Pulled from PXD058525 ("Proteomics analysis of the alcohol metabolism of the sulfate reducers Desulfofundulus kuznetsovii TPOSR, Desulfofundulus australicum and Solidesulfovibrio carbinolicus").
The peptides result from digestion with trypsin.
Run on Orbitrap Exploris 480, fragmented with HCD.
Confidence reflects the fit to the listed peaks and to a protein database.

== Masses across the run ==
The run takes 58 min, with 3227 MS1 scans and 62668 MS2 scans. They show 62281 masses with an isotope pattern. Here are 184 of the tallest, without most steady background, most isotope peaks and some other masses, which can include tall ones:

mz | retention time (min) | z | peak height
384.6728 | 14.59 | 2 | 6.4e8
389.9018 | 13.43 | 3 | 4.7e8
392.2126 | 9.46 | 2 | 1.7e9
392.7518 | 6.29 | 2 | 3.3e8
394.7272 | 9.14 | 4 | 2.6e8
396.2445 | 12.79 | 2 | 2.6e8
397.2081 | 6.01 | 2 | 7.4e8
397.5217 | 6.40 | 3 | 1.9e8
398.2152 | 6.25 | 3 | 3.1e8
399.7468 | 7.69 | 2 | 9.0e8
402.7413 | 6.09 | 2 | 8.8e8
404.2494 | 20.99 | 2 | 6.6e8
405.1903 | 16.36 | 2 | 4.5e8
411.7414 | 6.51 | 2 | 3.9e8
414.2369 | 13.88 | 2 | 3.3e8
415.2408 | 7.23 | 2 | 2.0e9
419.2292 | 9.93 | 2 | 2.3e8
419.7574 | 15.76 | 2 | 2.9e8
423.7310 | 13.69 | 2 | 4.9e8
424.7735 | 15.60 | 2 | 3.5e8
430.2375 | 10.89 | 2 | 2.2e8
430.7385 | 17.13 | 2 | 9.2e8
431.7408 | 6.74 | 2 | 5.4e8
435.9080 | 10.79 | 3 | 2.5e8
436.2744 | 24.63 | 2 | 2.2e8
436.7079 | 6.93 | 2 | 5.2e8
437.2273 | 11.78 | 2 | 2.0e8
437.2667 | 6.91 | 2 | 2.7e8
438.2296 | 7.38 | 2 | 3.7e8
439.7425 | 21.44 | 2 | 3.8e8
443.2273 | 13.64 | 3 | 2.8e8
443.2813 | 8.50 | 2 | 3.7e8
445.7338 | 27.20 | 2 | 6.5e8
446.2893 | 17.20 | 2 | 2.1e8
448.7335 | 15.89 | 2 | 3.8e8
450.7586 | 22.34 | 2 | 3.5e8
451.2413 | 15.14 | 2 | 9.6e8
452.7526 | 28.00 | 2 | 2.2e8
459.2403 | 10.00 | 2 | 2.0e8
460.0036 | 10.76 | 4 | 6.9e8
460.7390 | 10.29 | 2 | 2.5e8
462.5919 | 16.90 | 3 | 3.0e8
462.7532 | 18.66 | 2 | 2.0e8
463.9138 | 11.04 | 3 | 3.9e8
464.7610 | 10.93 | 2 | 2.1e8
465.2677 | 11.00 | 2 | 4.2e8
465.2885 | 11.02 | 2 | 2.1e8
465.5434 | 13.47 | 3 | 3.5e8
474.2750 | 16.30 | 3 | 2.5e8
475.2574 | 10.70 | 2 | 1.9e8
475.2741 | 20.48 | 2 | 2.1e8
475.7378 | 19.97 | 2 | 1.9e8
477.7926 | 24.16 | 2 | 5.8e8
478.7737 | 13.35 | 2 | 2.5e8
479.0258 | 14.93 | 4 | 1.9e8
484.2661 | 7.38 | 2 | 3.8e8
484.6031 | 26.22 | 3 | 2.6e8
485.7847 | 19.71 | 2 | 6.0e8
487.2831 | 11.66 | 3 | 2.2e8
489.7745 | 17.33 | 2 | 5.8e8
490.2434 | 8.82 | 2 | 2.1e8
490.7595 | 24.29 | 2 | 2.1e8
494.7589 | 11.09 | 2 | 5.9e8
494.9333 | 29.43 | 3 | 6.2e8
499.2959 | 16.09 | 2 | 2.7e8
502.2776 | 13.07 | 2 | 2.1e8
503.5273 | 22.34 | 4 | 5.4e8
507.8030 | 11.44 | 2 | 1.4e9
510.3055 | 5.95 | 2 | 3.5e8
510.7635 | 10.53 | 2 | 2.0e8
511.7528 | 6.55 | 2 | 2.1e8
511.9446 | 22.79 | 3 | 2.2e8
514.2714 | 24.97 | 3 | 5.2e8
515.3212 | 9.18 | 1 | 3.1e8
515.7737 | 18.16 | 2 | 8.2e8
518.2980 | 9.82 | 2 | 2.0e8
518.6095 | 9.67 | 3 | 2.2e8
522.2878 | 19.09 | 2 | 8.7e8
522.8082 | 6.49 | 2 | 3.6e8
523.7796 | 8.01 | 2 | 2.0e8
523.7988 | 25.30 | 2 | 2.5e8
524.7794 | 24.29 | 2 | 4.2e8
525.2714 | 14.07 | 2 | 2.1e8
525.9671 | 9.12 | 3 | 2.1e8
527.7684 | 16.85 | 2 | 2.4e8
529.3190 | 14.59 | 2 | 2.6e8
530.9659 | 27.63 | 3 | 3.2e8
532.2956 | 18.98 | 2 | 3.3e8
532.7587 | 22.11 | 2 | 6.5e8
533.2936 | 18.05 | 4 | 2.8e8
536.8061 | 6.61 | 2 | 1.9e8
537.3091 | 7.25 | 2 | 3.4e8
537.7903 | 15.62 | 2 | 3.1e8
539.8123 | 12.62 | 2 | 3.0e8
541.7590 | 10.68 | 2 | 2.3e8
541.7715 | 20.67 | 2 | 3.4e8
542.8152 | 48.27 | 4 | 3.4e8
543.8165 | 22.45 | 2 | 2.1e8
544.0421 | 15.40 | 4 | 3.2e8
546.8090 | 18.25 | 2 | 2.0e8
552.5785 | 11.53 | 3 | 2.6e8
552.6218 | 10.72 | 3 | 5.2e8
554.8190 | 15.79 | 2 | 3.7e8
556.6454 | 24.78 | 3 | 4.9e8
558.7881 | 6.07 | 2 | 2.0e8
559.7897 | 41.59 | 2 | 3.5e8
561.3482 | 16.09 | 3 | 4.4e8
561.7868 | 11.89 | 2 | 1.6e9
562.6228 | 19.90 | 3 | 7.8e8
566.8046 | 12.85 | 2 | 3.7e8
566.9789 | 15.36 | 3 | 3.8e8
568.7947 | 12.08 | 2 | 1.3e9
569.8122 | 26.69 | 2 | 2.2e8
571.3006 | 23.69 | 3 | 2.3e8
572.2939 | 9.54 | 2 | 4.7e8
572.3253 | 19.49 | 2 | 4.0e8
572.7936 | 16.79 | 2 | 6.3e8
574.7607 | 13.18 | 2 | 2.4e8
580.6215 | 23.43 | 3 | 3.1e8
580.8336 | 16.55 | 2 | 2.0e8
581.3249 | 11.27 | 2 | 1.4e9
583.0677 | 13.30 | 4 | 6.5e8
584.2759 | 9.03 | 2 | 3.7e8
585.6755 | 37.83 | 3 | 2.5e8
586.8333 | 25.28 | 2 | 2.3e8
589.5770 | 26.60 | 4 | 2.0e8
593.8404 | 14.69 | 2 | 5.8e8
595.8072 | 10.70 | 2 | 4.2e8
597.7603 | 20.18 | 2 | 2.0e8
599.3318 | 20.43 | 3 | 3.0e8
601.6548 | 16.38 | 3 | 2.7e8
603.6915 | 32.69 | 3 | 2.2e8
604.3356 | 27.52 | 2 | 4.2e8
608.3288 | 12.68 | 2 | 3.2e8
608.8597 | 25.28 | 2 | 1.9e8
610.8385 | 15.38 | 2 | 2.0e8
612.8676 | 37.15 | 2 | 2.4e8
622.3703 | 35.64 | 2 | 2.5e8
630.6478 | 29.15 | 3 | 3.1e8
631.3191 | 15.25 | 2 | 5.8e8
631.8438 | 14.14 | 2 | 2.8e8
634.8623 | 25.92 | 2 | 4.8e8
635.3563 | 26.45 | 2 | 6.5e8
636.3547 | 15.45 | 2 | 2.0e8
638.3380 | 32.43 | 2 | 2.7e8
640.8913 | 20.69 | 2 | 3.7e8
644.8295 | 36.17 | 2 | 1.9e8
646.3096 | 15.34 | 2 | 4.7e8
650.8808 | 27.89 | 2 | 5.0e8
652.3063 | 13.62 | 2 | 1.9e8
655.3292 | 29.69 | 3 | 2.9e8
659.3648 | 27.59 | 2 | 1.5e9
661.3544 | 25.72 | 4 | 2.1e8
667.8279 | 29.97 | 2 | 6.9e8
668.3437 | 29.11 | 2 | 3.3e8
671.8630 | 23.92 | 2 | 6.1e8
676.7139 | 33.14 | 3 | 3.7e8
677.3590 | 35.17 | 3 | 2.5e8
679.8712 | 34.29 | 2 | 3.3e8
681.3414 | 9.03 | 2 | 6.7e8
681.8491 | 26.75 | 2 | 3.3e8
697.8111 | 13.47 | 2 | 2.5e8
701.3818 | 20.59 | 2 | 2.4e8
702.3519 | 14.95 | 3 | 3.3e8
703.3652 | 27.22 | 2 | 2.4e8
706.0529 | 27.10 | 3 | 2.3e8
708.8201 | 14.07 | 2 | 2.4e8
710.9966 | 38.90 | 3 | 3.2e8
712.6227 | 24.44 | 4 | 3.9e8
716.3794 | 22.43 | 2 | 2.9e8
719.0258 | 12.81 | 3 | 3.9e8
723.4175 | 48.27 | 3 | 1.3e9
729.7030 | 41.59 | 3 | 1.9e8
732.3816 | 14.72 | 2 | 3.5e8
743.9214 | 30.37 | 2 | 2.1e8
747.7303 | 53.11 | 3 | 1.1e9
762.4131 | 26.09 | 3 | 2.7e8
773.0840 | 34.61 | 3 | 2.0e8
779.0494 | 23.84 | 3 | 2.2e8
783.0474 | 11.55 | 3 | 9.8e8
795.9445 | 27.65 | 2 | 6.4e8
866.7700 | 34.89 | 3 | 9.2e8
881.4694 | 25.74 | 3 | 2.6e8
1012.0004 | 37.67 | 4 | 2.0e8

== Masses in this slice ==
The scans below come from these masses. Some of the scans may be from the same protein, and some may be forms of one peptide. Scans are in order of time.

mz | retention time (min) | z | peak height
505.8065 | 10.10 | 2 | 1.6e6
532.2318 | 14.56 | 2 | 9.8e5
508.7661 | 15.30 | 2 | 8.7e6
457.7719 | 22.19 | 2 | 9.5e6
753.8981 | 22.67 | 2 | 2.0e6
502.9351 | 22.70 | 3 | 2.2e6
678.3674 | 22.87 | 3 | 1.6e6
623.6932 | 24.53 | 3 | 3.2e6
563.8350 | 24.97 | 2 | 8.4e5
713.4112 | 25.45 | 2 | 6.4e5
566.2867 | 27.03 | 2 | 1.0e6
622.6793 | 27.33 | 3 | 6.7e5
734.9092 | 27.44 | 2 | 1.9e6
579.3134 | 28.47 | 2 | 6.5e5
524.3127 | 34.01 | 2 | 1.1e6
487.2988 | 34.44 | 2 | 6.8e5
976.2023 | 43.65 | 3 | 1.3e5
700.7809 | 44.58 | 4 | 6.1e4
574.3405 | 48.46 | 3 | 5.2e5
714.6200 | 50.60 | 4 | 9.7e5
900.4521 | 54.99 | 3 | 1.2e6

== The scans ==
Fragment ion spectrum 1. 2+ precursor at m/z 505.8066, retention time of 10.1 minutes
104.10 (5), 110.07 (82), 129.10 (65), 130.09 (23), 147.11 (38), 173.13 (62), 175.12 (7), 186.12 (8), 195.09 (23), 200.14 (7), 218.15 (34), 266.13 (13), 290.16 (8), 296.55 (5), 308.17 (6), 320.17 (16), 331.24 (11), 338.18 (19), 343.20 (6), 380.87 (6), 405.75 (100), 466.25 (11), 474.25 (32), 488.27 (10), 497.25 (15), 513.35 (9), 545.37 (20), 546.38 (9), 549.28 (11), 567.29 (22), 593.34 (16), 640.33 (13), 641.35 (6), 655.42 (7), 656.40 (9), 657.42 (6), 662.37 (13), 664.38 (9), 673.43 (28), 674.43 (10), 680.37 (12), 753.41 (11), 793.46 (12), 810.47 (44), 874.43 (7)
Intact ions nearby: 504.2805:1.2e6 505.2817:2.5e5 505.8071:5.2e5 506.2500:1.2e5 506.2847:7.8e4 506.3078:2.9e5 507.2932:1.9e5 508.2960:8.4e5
Proposed sequence: SIHQTILAK, high, 99%
Source protein: Endonuclease MutS2 (mutS2, A0A4P6HK61, Solidesulfovibrio carbinolicus)
Interpreted peaks: 110.07 = imm(H), 129.10 = y1-H2O, 130.09 = y1-NH3, 147.11 = y1, 173.13 = a2, 200.14 = y2-H2O, 218.15 = y2, 266.13 = internal HQ, 320.17 = b3-H2O, 331.24 = y3, 338.18 = b3, 343.20 = internal QTI, 405.75 = y7++, 466.25 = b4, 545.37 = y5, 549.28 = b5-H2O, 567.29 = b5, 655.42 = y6-H2O, 656.40 = y6-NH3, 662.37 = b6-H2O, 673.43 = y6, 680.37 = b6, 793.46 = b7

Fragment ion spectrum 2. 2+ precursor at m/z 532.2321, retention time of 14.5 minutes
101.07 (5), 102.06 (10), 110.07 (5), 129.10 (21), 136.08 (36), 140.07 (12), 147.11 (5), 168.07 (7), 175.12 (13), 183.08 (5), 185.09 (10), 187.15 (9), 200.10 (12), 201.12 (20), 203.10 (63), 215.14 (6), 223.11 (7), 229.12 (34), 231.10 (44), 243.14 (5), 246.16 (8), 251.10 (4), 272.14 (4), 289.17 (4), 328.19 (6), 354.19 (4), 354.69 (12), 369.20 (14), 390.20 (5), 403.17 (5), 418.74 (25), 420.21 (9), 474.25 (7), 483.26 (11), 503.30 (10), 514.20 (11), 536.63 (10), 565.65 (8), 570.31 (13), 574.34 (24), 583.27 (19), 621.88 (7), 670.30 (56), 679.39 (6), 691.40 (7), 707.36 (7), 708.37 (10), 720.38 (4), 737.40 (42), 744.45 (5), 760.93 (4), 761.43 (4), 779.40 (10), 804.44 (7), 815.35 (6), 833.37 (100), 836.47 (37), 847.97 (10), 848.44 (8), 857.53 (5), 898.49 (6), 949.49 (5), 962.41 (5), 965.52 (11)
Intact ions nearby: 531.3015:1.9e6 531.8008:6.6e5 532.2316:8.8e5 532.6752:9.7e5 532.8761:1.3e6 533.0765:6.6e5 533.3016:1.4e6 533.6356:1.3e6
Proposed sequence: TEYSYMNR, high, 99%
Source protein: Phosphoenolpyruvate-protein phosphotransferase (ptsP, A0A4P6HNY3, Solidesulfovibrio carbinolicus)
Interpreted peaks: 102.06 = imm(E), 136.08 = imm(Y), 175.12 = y1, 203.10 = a2, 223.11 = internal YS-CO, 231.10 = b2, 251.10 = internal YS, 272.14 = y2-NH3, 289.17 = y2, 420.21 = y3, 583.27 = y4, 670.30 = y5, 815.35 = y6-H2O, 833.37 = y6, 962.41 = y7

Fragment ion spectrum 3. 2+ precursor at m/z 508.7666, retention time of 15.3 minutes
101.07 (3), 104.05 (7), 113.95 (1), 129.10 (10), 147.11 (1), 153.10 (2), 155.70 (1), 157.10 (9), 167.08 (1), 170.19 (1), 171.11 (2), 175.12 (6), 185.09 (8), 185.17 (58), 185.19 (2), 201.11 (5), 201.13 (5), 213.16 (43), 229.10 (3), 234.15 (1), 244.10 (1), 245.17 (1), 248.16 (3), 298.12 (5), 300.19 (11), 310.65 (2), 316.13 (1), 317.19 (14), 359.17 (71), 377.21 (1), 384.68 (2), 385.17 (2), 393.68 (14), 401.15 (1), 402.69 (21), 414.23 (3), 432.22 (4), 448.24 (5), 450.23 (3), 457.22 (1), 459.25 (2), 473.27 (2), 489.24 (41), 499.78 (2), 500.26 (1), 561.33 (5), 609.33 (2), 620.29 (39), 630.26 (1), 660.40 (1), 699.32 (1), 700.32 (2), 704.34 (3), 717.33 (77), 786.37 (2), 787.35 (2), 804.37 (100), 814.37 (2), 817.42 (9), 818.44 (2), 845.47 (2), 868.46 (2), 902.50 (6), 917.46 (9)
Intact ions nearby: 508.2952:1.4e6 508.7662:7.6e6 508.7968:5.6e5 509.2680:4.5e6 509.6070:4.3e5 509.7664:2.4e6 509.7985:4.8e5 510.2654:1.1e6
Proposed sequence: VLSPMGDAAR, high, 99%
Source protein: Endonuclease MutS2 (mutS2, A0A4P6HK61, Solidesulfovibrio carbinolicus)
Interpreted peaks: 104.05 = imm(M), 157.10 = internal SP-CO, 167.08 = internal SP-H2O, 175.12 = y1, 185.09 = internal SP, 185.17 = a2, 201.11 = internal PM-CO, 201.13 = internal LS, 213.16 = b2, 229.10 = internal PM, 298.12 = internal SPM-H2O, 300.19 = b3, 310.65 = y6++, 316.13 = internal SPM, 317.19 = y3, 359.17 = y7++, 393.68 = y8-H2O++, 401.15 = internal PMGD, 402.69 = y8++, 432.22 = y4, 450.23 = y9-H2O++, 489.24 = y5, 620.29 = y6, 699.32 = y7-H2O, 700.32 = y7-NH3, 717.33 = y7, 804.37 = y8, 917.46 = y9
Probably co-isolated: LGQGVLAETK/2 at m/z 508.29, with 147.11 = y1, 171.11 = b2, 248.16 = y2, 377.21 = y3, 448.24 = y4, 561.33 = y5, 845.47 = y8, 902.50 = y9

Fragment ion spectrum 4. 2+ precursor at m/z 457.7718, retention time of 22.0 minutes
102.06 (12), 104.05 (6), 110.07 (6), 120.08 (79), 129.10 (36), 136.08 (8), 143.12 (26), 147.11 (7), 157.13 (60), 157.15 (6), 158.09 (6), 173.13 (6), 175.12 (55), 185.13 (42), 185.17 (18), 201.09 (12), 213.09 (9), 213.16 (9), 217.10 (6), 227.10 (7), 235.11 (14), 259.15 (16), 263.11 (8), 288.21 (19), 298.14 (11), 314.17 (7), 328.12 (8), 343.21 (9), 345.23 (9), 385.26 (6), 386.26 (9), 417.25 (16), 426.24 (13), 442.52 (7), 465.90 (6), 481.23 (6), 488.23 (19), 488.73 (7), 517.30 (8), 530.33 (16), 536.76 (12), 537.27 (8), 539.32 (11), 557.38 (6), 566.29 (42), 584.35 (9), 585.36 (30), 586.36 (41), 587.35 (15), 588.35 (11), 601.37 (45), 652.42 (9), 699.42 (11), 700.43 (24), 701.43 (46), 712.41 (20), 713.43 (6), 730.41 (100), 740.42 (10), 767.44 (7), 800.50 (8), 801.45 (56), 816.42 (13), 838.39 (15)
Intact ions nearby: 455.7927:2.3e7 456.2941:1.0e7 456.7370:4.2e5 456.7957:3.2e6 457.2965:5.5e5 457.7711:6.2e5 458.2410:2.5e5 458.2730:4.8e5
Proposed sequence: LAEALELR, high, 99%
Source protein: Endonuclease MutS2 (mutS2, A0A4P6HK61, Solidesulfovibrio carbinolicus)
Interpreted peaks: 102.06 = imm(E), 157.13 = a2, 158.09 = y1-NH3, 175.12 = y1, 185.13 = b2, 288.21 = y2, 314.17 = b3, 417.25 = y3, 530.33 = y4, 584.35 = y5-NH3, 601.37 = y5, 712.41 = y6-H2O, 730.41 = y6, 740.42 = b7, 801.45 = y7

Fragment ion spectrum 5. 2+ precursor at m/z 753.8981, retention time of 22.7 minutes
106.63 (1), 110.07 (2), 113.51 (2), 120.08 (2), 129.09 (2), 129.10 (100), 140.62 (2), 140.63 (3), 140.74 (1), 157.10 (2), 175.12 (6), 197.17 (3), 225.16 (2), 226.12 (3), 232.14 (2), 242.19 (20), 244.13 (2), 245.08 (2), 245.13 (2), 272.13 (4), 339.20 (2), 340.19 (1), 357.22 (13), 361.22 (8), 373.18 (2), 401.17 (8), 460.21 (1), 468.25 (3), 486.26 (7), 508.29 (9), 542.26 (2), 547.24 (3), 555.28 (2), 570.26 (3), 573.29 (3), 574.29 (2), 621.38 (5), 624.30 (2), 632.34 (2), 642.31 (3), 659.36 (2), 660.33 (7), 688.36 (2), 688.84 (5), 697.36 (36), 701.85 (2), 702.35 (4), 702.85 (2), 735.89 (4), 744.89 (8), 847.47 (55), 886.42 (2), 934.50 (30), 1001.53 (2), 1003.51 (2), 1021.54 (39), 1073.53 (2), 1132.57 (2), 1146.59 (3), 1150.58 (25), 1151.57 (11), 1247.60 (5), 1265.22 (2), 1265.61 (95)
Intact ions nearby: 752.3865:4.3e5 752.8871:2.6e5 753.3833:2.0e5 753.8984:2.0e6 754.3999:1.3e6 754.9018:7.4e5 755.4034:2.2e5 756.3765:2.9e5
Proposed sequence: LKDESSPELFSVR, high, 99%
Source protein: Endonuclease MutS2 (mutS2, A0A4P6HK61, Solidesulfovibrio carbinolicus)
Interpreted peaks: 120.08 = imm(F), 175.12 = y1, 225.16 = b2-NH3, 242.19 = b2, 244.13 = internal KD, 245.08 = internal DE, 272.13 = internal SSP, 339.20 = b3-H2O, 340.19 = b3-NH3, 357.22 = b3, 361.22 = y3, 373.18 = internal KDE, 460.21 = internal KDES, 468.25 = b4-H2O, 486.26 = b4, 508.29 = y4, 555.28 = b5-H2O, 573.29 = b5, 621.38 = y5, 624.30 = y11-H2O++, 642.31 = b6-H2O, 660.33 = b6, 688.36 = y12-H2O++, 688.84 = y12-NH3++, 697.36 = y12++, 744.89 = prec-H2O++, 847.47 = y7, 886.42 = b8, 934.50 = y8, 1021.54 = y9, 1132.57 = y10-H2O, 1150.58 = y10, 1247.60 = y11-H2O, 1265.61 = y11

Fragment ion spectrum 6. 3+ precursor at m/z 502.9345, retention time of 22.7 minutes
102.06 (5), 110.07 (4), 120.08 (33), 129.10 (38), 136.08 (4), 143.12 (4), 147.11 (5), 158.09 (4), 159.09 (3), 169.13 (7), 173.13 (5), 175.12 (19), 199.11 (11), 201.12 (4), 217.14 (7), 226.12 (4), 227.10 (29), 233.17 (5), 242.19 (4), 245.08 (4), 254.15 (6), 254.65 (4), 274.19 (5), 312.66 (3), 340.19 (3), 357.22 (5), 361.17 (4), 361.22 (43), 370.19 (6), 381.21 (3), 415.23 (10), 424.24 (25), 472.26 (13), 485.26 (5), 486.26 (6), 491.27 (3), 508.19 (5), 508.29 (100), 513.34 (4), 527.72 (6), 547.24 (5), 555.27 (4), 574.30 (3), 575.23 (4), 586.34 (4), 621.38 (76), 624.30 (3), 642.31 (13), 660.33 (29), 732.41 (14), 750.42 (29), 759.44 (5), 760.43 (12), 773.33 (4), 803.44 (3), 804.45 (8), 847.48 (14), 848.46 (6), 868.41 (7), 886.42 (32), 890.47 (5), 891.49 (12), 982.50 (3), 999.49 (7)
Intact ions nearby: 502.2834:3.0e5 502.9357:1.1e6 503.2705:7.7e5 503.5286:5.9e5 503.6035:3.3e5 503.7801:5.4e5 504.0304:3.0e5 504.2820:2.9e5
The same neutral mass as scan 5, in a different charge state and at about the same time. Recurring here: scan 5's b4, b6, b8, y1, y3, y4, y5 and y7.
Proposed sequence: LKDESSPELFSVR, fairly high, 95%
Source protein: Endonuclease MutS2 (mutS2, A0A4P6HK61, Solidesulfovibrio carbinolicus)
Interpreted peaks: 102.06 = imm(E), 120.08 = imm(F), 158.09 = y1-NH3, 175.12 = y1, 199.11 = internal PE-CO, 227.10 = internal PE, 242.19 = b2, 245.08 = internal DE, 254.65 = y4++, 274.19 = y2, 340.19 = b3-NH3, 357.22 = b3, 361.22 = y3, 370.19 = b7-H2O++, 415.23 = y7-H2O++, 424.24 = y7++, 486.26 = b4, 491.27 = y4-NH3, 508.29 = y4, 555.27 = b5-H2O, 621.38 = y5, 624.30 = y11-H2O++, 642.31 = b6-H2O, 660.33 = b6, 732.41 = y6-H2O, 750.42 = y6, 847.48 = y7, 868.41 = b8-H2O, 886.42 = b8

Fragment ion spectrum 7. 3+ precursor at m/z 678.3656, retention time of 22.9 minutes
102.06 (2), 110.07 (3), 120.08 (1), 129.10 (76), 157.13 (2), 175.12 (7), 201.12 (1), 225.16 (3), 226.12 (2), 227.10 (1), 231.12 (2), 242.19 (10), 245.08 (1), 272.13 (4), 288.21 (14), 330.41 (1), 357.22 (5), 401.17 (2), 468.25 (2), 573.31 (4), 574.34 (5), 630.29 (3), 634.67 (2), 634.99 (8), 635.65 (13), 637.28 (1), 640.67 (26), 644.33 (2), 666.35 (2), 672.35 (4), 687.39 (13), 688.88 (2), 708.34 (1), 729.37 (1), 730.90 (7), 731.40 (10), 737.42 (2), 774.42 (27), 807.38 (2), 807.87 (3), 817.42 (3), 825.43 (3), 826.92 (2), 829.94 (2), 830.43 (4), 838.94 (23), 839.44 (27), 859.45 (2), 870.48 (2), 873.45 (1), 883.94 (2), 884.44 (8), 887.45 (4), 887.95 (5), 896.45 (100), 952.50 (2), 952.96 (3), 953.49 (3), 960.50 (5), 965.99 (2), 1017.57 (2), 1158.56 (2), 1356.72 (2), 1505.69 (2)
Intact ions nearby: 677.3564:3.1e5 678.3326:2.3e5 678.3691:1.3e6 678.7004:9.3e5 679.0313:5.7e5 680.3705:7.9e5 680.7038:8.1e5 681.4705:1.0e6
Compared with scan 6, this peptide measures about 526.29 Da heavier. Shared peaks include that scan's b2, b3 and y1. Moved by the same mass, divided by the ion's charge: scan 6's y7++ to 687.39 (y11++ here).
Proposed sequence: LKDESSPELFSVRQEIR, high, 99%
Source protein: Endonuclease MutS2 (mutS2, A0A4P6HK61, Solidesulfovibrio carbinolicus)
Interpreted peaks: 102.06 = imm(E), 120.08 = imm(F), 175.12 = y1, 225.16 = b2-NH3, 227.10 = internal PE, 242.19 = b2, 245.08 = internal DE, 272.13 = internal SSP, 288.21 = y2, 357.22 = b3, 468.25 = b4-H2O, 574.34 = y9++, 640.67 = y16+++, 687.39 = y11++, 730.90 = y12++, 731.40 = y12++ iso1, 774.42 = y13++, 829.94 = y14-H2O++, 830.43 = y14-NH3++, 838.94 = y14++, 839.44 = y14++ iso1, 870.48 = y7-NH3, 873.45 = b15++, 887.45 = y15-H2O++, 887.95 = y15-NH3++, 896.45 = y15++, 960.50 = y16++, 1017.57 = y8-NH3, 1356.72 = y11-NH3

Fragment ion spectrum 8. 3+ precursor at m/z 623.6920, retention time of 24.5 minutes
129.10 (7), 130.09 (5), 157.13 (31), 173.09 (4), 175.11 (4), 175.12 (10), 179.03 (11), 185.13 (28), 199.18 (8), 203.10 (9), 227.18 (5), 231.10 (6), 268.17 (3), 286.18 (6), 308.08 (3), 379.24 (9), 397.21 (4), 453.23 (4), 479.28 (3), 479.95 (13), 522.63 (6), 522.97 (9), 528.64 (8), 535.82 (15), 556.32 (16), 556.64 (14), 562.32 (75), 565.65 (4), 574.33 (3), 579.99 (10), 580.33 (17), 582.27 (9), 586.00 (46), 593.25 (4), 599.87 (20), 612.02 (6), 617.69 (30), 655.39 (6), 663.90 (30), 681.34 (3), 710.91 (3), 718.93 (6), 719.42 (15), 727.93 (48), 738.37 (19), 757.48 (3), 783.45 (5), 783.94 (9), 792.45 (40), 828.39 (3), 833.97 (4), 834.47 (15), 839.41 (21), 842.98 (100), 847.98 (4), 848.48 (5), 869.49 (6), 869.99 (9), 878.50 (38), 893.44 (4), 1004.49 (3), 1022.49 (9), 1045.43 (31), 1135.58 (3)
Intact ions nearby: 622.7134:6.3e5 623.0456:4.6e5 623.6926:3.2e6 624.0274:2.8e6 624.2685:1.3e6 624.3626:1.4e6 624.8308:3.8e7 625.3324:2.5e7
Proposed sequence: LATEQQKLAEALELRR, high, 99%
Source protein: Endonuclease MutS2 (mutS2, A0A4P6HK61, Solidesulfovibrio carbinolicus)
Interpreted peaks: 157.13 = a2, 173.09 = internal AT, 185.13 = b2, 203.10 = internal TE-CO, 231.10 = internal TE, 268.17 = b3-H2O, 286.18 = b3, 379.24 = y6++, 397.21 = b4-H2O, 479.28 = y8++, 528.64 = y13+++, 535.82 = y9++, 556.32 = y4-NH3, 562.32 = y14+++, 586.00 = y15+++, 599.87 = y10++, 617.69 = prec-H2O+++, 655.39 = y11-NH3++, 663.90 = y11++, 718.93 = y12-H2O++, 719.42 = y12-NH3++, 727.93 = y12++, 783.45 = y13-H2O++, 783.94 = y13-NH3++, 792.45 = y13++, 833.97 = y14-H2O++, 834.47 = y14-NH3++, 842.98 = y14++, 847.98 = b15++, 848.48 = b15++ iso1, 869.49 = y7-NH3, 869.99 = y15-NH3++, 878.50 = y15++

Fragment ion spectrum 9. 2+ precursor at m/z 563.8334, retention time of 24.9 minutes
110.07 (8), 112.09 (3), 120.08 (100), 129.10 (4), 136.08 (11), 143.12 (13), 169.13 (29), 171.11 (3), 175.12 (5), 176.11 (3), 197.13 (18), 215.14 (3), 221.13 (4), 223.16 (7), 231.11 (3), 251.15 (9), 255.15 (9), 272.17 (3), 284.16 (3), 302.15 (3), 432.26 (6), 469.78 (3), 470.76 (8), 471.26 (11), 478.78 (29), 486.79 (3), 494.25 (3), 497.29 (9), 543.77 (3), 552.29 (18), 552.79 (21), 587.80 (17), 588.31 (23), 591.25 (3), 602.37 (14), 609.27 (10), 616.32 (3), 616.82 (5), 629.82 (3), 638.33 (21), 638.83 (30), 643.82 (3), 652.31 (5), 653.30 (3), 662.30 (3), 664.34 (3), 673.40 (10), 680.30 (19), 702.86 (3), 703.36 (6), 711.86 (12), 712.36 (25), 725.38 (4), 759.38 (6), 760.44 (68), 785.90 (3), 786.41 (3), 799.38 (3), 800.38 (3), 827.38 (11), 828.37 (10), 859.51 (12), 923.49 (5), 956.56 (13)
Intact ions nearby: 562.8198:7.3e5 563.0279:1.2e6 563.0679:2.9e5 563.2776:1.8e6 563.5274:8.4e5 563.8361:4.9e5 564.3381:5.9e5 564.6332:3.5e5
Proposed sequence: GIPVSAGISIGR, fairly high, 90%
Source protein: Phosphoenolpyruvate-protein phosphotransferase (ptsP, A0A4P6HNY3, Solidesulfovibrio carbinolicus)
Interpreted peaks: 112.09 = imm(R-NH3), 143.12 = a2, 171.11 = b2, 175.12 = y1, 284.16 = internal PVS, 432.26 = y4, 469.78 = y10-H2O++, 478.78 = y10++, 602.37 = y6, 673.40 = y7, 760.44 = y8, 859.51 = y9, 956.56 = y10
Probably co-isolated: HLAGDDAFFTAYGERTPGAPR/4 at m/z 563.03, with 251.15 = b2, 272.17 = y2, 497.29 = y5, 609.27 = b6, 680.30 = b7, 827.38 = b8

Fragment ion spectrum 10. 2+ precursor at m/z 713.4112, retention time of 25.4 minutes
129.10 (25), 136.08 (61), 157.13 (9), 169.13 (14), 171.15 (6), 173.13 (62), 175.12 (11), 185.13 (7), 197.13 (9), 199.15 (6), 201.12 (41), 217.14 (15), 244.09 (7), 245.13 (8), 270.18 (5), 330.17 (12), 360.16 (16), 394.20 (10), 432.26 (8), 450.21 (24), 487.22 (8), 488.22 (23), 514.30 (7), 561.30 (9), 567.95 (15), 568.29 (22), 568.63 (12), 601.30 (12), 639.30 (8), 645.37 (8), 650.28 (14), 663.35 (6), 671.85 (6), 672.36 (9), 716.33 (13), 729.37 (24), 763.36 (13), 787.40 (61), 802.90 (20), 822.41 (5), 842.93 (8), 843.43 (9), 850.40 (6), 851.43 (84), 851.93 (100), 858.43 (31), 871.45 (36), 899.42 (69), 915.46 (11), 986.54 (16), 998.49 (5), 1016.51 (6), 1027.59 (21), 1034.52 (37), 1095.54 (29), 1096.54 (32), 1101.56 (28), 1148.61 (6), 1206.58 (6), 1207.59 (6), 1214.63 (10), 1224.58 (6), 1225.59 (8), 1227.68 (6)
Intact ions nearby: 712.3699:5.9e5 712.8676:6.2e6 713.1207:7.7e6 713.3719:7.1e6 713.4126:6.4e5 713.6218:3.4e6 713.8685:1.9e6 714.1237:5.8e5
Proposed sequence: VVAEPTALGASLAAR, fairly high, 90%
Source protein: tRNA/rRNA cytosine-C5-methylase (C3Y92_17370, A0A4P6HQ53, Solidesulfovibrio carbinolicus)
Interpreted peaks: 171.15 = a2, 175.12 = y1, 199.15 = b2, 270.18 = b3, 514.30 = y11++, 645.37 = y7, 1027.59 = y11, 1227.68 = y13

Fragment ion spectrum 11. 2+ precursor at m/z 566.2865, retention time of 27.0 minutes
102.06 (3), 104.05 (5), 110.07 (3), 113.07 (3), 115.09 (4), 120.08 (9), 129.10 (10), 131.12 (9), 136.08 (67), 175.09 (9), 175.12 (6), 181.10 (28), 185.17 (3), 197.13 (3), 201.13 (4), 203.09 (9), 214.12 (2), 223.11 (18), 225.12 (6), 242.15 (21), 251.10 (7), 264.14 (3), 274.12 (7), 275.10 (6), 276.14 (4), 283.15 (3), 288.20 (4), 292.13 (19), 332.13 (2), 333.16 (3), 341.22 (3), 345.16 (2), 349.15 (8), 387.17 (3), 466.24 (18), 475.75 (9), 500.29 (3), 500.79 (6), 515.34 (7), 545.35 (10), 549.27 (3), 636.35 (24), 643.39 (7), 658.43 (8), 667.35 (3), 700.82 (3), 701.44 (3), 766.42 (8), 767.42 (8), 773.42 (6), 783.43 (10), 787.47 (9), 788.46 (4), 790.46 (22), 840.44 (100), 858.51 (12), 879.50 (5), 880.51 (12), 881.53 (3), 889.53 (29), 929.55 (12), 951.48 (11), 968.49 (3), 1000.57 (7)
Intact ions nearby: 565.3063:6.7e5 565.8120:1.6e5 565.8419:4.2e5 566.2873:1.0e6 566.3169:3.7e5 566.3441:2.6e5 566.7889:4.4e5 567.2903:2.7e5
Proposed sequence: YQGFAVGSFR, high, 99%
Source protein: tRNA/rRNA cytosine-C5-methylase (C3Y92_17370, A0A4P6HQ53, Solidesulfovibrio carbinolicus)
Interpreted peaks: 120.08 = imm(F), 136.08 = imm(Y), 175.12 = y1, 264.14 = a2, 274.12 = b2-H2O, 275.10 = b2-NH3, 276.14 = internal GFA, 292.13 = b2, 332.13 = b3-NH3, 333.16 = internal QGF, 349.15 = b3, 466.24 = y4, 475.75 = y9-H2O++, 636.35 = y6, 840.44 = y8, 951.48 = y9-NH3
Probably co-isolated: MAAAELGISIR/2 at m/z 566.32, with 203.09 = b2, 288.20 = y2, 345.16 = b4, 545.35 = y5, 658.43 = y6, 787.47 = y7, 858.51 = y8, 929.55 = y9

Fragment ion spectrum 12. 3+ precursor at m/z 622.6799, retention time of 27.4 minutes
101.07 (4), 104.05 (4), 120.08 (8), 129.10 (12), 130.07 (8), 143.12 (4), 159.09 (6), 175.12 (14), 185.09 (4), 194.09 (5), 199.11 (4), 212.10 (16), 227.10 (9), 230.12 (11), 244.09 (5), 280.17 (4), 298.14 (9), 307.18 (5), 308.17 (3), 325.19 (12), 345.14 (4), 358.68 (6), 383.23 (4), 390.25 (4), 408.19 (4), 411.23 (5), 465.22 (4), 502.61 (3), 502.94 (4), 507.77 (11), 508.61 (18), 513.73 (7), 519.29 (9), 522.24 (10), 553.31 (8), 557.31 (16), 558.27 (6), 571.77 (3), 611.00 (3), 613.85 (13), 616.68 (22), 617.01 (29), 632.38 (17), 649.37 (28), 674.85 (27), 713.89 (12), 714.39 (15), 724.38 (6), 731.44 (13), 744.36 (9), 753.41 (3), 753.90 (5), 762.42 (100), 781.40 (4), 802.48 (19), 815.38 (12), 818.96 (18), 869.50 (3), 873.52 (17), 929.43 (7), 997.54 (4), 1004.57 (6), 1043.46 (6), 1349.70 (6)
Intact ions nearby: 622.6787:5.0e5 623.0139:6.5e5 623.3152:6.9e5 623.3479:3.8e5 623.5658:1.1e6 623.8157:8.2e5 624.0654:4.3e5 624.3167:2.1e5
Proposed sequence: QTLPEALVGPETARLDR, high, 99%
Source protein: Phosphoenolpyruvate-protein phosphotransferase (ptsP, A0A4P6HNY3, Solidesulfovibrio carbinolicus)
Interpreted peaks: 101.07 = a1, 175.12 = y1, 199.11 = internal PE-CO, 212.10 = b2-H2O, 227.10 = internal PE, 230.12 = b2, 280.17 = y4++, 298.14 = internal PEA, 307.18 = y5-NH3++, 325.19 = b3-H2O, 411.23 = internal LPEA, 507.77 = y9++, 508.61 = y14+++, 557.31 = y10++, 613.85 = y11++, 616.68 = prec-H2O+++, 617.01 = prec-NH3+++, 649.37 = y12++, 713.89 = y13++, 714.39 = y6-NH3, 753.41 = b7, 753.90 = y14-NH3++, 762.42 = y14++, 818.96 = y15++
Probably co-isolated: TGRNEWANNVGGETMAAVIESRK/4 at m/z 623.31, with 390.25 = y3, 519.29 = y4, 558.27 = b5, 632.38 = y5, 731.44 = y6, 802.48 = y7, 815.38 = b7, 873.52 = y8, 929.43 = b8

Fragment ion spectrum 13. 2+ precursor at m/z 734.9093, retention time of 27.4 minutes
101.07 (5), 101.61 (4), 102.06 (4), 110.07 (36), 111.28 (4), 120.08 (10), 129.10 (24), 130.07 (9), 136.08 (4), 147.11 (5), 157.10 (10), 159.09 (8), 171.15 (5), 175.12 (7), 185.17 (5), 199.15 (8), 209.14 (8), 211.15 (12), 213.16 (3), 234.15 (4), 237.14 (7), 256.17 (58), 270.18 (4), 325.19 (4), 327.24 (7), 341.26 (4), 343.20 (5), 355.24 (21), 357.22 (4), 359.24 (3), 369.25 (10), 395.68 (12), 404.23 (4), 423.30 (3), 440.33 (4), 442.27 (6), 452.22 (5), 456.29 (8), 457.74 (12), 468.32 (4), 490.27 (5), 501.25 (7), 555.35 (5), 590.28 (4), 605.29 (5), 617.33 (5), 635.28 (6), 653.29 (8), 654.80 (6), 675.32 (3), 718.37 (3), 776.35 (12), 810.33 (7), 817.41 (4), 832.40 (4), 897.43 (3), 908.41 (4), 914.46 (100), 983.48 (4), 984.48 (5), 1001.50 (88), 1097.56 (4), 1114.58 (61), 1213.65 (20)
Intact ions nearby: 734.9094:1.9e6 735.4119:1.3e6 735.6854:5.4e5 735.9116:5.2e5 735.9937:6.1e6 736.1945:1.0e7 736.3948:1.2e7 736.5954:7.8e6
Proposed sequence: GVVVLSPAEEELAR, high, 99%
Source protein: Phosphoenolpyruvate-protein phosphotransferase (ptsP, A0A4P6HNY3, Solidesulfovibrio carbinolicus)
Interpreted peaks: 102.06 = imm(E), 129.10 = a2, 157.10 = b2, 171.15 = internal VV-CO, 175.12 = y1, 185.17 = internal VL-CO, 199.15 = internal VV, 213.16 = internal VL, 256.17 = b3, 327.24 = a4, 355.24 = b4, 359.24 = y3, 440.33 = a5, 457.74 = y8++, 468.32 = b5, 501.25 = y9++, 555.35 = b6, 617.33 = y5, 817.41 = y7, 897.43 = y8-NH3, 914.46 = y8, 983.48 = y9-H2O, 984.48 = y9-H2O iso1, 1001.50 = y9, 1097.56 = y10-NH3, 1114.58 = y10, 1213.65 = y11

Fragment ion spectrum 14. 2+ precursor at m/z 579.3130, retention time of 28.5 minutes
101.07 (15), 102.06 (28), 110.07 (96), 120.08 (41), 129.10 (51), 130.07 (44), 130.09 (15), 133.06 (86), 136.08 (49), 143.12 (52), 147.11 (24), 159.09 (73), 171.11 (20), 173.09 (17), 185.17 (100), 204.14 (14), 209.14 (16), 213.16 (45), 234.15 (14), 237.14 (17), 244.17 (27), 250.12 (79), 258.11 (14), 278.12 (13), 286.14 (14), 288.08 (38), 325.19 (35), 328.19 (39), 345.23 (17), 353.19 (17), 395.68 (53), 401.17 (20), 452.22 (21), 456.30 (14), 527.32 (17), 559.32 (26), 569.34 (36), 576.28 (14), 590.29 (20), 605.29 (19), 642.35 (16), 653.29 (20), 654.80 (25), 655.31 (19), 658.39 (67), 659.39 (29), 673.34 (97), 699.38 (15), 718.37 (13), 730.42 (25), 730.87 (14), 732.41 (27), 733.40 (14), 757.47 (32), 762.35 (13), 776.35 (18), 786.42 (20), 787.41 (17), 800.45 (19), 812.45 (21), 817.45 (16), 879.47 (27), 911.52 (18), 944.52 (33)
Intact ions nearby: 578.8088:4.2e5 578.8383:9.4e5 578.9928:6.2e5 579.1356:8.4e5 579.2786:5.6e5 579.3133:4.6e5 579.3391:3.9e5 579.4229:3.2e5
Proposed sequence: DGDLVVVDGLR, fairly high, 90%
Source protein: Phosphoenolpyruvate-protein phosphotransferase (ptsP, A0A4P6HNY3, Solidesulfovibrio carbinolicus)
Interpreted peaks: 288.08 = b3, 345.23 = y3, 401.17 = b4, 559.32 = y5, 658.39 = y6

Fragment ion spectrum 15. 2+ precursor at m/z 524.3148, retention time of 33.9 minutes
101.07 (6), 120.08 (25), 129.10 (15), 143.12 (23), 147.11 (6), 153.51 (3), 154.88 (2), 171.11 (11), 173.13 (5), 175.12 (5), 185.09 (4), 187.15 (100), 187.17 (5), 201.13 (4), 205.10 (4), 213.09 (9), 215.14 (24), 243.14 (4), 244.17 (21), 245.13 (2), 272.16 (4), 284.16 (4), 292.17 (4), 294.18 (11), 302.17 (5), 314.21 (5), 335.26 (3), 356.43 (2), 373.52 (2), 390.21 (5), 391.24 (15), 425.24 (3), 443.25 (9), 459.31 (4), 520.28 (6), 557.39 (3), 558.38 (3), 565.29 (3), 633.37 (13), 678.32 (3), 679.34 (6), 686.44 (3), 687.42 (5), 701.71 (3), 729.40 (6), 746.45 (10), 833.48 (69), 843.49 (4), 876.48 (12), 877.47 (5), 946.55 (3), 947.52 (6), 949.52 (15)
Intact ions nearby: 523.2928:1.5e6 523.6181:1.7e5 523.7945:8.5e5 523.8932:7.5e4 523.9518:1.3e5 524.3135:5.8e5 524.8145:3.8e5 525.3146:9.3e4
Proposed sequence: TLSLLEFPK, fairly high, 90%
Source protein: Endonuclease MutS2 (mutS2, A0A4P6HK61, Solidesulfovibrio carbinolicus)
Interpreted peaks: 120.08 = imm(F), 129.10 = y1-H2O, 147.11 = y1, 173.13 = internal LS-CO, 187.15 = a2, 201.13 = internal LS, 215.14 = b2, 243.14 = internal LE, 244.17 = y2, 245.13 = internal FP, 284.16 = b3-H2O, 302.17 = b3, 314.21 = internal LSL, 391.24 = y3, 443.25 = internal SLLE, 520.28 = y4, 633.37 = y5, 746.45 = y6, 833.48 = y7

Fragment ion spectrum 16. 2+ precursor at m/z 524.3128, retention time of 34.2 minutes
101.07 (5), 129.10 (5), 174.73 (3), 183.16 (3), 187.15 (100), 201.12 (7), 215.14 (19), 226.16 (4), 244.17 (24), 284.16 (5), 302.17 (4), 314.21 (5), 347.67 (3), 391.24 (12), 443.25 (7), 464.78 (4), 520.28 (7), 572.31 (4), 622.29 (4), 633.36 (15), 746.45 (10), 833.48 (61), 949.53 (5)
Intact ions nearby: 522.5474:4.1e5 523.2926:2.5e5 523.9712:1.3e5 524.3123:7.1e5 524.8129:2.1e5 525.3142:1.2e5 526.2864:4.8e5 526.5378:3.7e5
Same precursor as scan 15 and at about the same time. Shared peaks include that scan's b2, b3, y2, y3, y4, y5, y6 and y7.
Proposed sequence: TLSLLEFPK, high, 99%
Source protein: Endonuclease MutS2 (mutS2, A0A4P6HK61, Solidesulfovibrio carbinolicus)
Interpreted peaks: 129.10 = y1-H2O, 187.15 = a2, 201.12 = internal LS, 215.14 = b2, 226.16 = y2-H2O, 244.17 = y2, 284.16 = b3-H2O, 302.17 = b3, 314.21 = internal LSL, 391.24 = y3, 443.25 = internal SLLE, 464.78 = y8-H2O++, 520.28 = y4, 633.36 = y5, 746.45 = y6, 833.48 = y7

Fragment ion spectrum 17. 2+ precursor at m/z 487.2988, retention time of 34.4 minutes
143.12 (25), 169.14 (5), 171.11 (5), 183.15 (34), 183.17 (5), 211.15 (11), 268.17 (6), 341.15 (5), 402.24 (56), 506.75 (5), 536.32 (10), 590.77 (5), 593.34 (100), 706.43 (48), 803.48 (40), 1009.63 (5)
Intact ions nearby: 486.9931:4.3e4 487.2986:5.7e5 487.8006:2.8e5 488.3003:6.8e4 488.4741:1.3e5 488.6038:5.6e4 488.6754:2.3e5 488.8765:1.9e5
Proposed sequence: GLPLGFLTR, high, 99%
Source protein: tRNA/rRNA cytosine-C5-methylase (C3Y92_17370, A0A4P6HQ53, Solidesulfovibrio carbinolicus)
Interpreted peaks: 143.12 = a2, 171.11 = b2, 183.15 = internal LP-CO, 211.15 = internal LP, 268.17 = b3, 402.24 = y7++, 536.32 = y4, 593.34 = y5, 706.43 = y6, 803.48 = y7

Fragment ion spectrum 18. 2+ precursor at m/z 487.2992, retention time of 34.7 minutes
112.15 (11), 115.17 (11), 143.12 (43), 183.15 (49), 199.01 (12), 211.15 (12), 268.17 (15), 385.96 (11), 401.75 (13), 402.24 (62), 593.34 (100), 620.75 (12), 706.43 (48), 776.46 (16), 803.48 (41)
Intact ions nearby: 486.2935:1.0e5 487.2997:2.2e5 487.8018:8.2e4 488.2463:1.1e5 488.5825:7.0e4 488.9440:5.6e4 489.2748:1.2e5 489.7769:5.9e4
The same precursor as scan 17 and at about the same time. Recurring here: that scan's b3, y5, y6, y7 and y7++.
Proposed sequence: GLPLGFLTR, fairly high, 90%
Source protein: tRNA/rRNA cytosine-C5-methylase (C3Y92_17370, A0A4P6HQ53, Solidesulfovibrio carbinolicus)
Interpreted peaks: 143.12 = a2, 268.17 = b3, 402.24 = y7++, 593.34 = y5, 706.43 = y6, 803.48 = y7

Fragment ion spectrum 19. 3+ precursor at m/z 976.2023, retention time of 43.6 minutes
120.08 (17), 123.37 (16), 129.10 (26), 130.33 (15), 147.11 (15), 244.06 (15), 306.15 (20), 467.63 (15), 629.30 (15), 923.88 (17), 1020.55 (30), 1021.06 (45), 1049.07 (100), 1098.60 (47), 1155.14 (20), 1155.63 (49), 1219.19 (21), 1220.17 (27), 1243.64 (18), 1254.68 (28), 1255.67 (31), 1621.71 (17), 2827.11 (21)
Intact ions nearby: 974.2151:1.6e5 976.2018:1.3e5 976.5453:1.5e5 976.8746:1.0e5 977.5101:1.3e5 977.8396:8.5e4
Proposed sequence: TGFLAQLVGPTGFVLGNEPSPDRLATLR, fairly high, 90%
Source protein: tRNA/rRNA cytosine-C5-methylase (C3Y92_17370, A0A4P6HQ53, Solidesulfovibrio carbinolicus)
Interpreted peaks: 120.08 = imm(F), 306.15 = b3, 1020.55 = y19++, 1049.07 = y20++, 1098.60 = y21++, 1155.14 = y22++, 1219.19 = y23++, 1254.68 = y11, 1255.67 = y11 iso1

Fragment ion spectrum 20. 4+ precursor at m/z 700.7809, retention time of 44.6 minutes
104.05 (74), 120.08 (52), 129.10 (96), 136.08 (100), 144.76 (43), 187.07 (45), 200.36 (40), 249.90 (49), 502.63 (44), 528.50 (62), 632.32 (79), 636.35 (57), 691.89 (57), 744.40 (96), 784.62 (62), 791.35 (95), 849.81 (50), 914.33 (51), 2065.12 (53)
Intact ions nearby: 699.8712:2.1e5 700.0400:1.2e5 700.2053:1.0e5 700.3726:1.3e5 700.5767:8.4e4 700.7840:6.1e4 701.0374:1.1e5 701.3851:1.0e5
Proposed sequence: unassigned

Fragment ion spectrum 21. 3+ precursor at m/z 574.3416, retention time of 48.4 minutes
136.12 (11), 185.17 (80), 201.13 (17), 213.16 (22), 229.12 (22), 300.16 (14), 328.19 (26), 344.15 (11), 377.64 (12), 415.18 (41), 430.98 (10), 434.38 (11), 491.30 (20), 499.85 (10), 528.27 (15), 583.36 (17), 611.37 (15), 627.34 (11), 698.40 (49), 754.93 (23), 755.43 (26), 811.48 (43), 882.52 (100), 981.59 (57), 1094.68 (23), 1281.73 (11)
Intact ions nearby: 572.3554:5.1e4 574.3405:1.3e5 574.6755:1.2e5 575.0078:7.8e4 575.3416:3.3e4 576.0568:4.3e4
Proposed sequence: VLDLDALVALSHVLSR, high, 99%
Source protein: Endonuclease MutS2 (mutS2, A0A4P6HK61, Solidesulfovibrio carbinolicus)
Interpreted peaks: 185.17 = a2, 201.13 = internal LS, 213.16 = b2, 229.12 = internal LD, 300.16 = internal LDA, 328.19 = b3, 344.15 = internal DLD, 415.18 = internal DLDA, 491.30 = y9++, 583.36 = y11++, 611.37 = y5, 627.34 = b6, 698.40 = y6, 754.93 = y14++, 755.43 = y14++ iso1, 811.48 = y7, 882.52 = y8, 981.59 = y9, 1094.68 = y10

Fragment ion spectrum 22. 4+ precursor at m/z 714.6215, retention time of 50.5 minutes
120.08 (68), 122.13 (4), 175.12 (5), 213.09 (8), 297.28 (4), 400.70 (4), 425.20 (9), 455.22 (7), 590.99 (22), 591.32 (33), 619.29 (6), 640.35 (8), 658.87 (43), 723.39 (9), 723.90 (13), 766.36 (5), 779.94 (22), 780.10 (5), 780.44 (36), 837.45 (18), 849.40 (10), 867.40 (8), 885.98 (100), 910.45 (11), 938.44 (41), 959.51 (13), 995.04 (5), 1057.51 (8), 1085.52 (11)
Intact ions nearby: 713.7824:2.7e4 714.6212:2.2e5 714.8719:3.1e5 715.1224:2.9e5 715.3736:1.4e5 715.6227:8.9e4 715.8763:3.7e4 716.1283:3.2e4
Proposed sequence: DRAFEFTAFPDIEPLFAVLESERR, fairly high, 90%
Source protein: Endonuclease MutS2 (mutS2, A0A4P6HK61, Solidesulfovibrio carbinolicus)
Interpreted peaks: 120.08 = imm(F), 175.12 = y1, 213.09 = internal PD, 425.20 = b7-H2O++, 455.22 = internal PDIE, 590.99 = y15+++, 591.32 = y15+++ iso1, 619.29 = b5, 658.87 = y11++, 723.39 = y12++, 766.36 = b6, 779.94 = y13++, 780.44 = y13++ iso1, 837.45 = y14++, 849.40 = b7-H2O, 867.40 = b7, 885.98 = y15++, 910.45 = a8, 938.44 = b8, 959.51 = y16++, 995.04 = y17++, 1085.52 = b9

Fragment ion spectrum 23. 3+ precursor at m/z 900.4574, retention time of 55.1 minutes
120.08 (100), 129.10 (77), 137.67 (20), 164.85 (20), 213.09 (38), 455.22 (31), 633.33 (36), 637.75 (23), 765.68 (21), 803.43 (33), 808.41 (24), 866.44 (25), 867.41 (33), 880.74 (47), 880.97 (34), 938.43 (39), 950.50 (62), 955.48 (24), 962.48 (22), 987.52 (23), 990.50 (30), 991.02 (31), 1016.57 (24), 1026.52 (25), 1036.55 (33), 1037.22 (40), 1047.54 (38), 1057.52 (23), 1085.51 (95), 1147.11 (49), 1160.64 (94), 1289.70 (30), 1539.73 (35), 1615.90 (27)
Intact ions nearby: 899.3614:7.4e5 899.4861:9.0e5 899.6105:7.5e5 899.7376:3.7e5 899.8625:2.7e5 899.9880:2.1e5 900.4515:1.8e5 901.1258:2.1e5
Compared with scan 22, the neutral mass is about 156.11 Da lighter. Recurring here: that scan's b7, b8 and b9.
Proposed sequence: DRAFEFTAFPDIEPLFAVLESER, fairly high, 90%
Source protein: Endonuclease MutS2 (mutS2, A0A4P6HK61, Solidesulfovibrio carbinolicus)
Interpreted peaks: 120.08 = imm(F), 213.09 = internal PD, 455.22 = internal PDIE, 633.33 = y5, 803.43 = y7, 867.41 = b7, 938.43 = b8, 950.50 = y8, 1057.52 = a9, 1085.51 = b9, 1160.64 = y10, 1539.73 = b13

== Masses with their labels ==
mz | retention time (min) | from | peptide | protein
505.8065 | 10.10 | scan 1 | SIHQTILAK | mutS2
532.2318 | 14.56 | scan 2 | TEYSYMNR | ptsP
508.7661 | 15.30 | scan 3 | VLSPMGDAAR | mutS2
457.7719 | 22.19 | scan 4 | LAEALELR | mutS2
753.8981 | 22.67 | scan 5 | LKDESSPELFSVR | mutS2
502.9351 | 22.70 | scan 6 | LKDESSPELFSVR | mutS2
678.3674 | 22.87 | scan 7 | LKDESSPELFSVRQEIR | mutS2
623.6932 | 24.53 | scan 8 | LATEQQKLAEALELRR | mutS2
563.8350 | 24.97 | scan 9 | GIPVSAGISIGR | ptsP
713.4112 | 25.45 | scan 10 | VVAEPTALGASLAAR | tRNA/rRNA cytosine-C5-methylase (A0A4P6HQ53)
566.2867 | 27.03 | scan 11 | YQGFAVGSFR | tRNA/rRNA cytosine-C5-methylase (A0A4P6HQ53)
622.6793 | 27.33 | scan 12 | QTLPEALVGPETARLDR | ptsP
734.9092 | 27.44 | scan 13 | GVVVLSPAEEELAR | ptsP
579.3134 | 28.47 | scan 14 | DGDLVVVDGLR | ptsP
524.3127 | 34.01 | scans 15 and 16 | TLSLLEFPK | mutS2
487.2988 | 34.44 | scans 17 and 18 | GLPLGFLTR | tRNA/rRNA cytosine-C5-methylase (A0A4P6HQ53)
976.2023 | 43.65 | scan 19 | TGFLAQLVGPTGFVLGNEPSPDRLATLR | tRNA/rRNA cytosine-C5-methylase (A0A4P6HQ53)
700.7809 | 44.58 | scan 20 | unknown | -
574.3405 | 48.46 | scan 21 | VLDLDALVALSHVLSR | mutS2
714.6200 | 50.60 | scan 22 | DRAFEFTAFPDIEPLFAVLESERR | mutS2
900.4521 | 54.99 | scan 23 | DRAFEFTAFPDIEPLFAVLESER | mutS2

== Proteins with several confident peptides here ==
- Scans 1, 3, 4, 5, 6, 7, 8, 15, 16, 21, 22 and 23: 10 peptides of Endonuclease MutS2 (mutS2, A0A4P6HK61, Solidesulfovibrio carbinolicus). These scans cover residues 5-13, 33-98 and 142-167 of its 773 residues.
- Scans 2, 9, 12, 13 and 14: 5 peptides of Phosphoenolpyruvate-protein phosphotransferase (ptsP, A0A4P6HNY3, Solidesulfovibrio carbinolicus). These scans cover residues 6-17, 32-48, 215-239 and 298-305 of its 593 residues.
- Scans 10, 11, 17, 18 and 19: 4 peptides of tRNA/rRNA cytosine-C5-methylase (C3Y92_17370, A0A4P6HQ53, Solidesulfovibrio carbinolicus). These scans cover residues 51-65, 102-129, 341-350 and 403-411 of its 421 residues.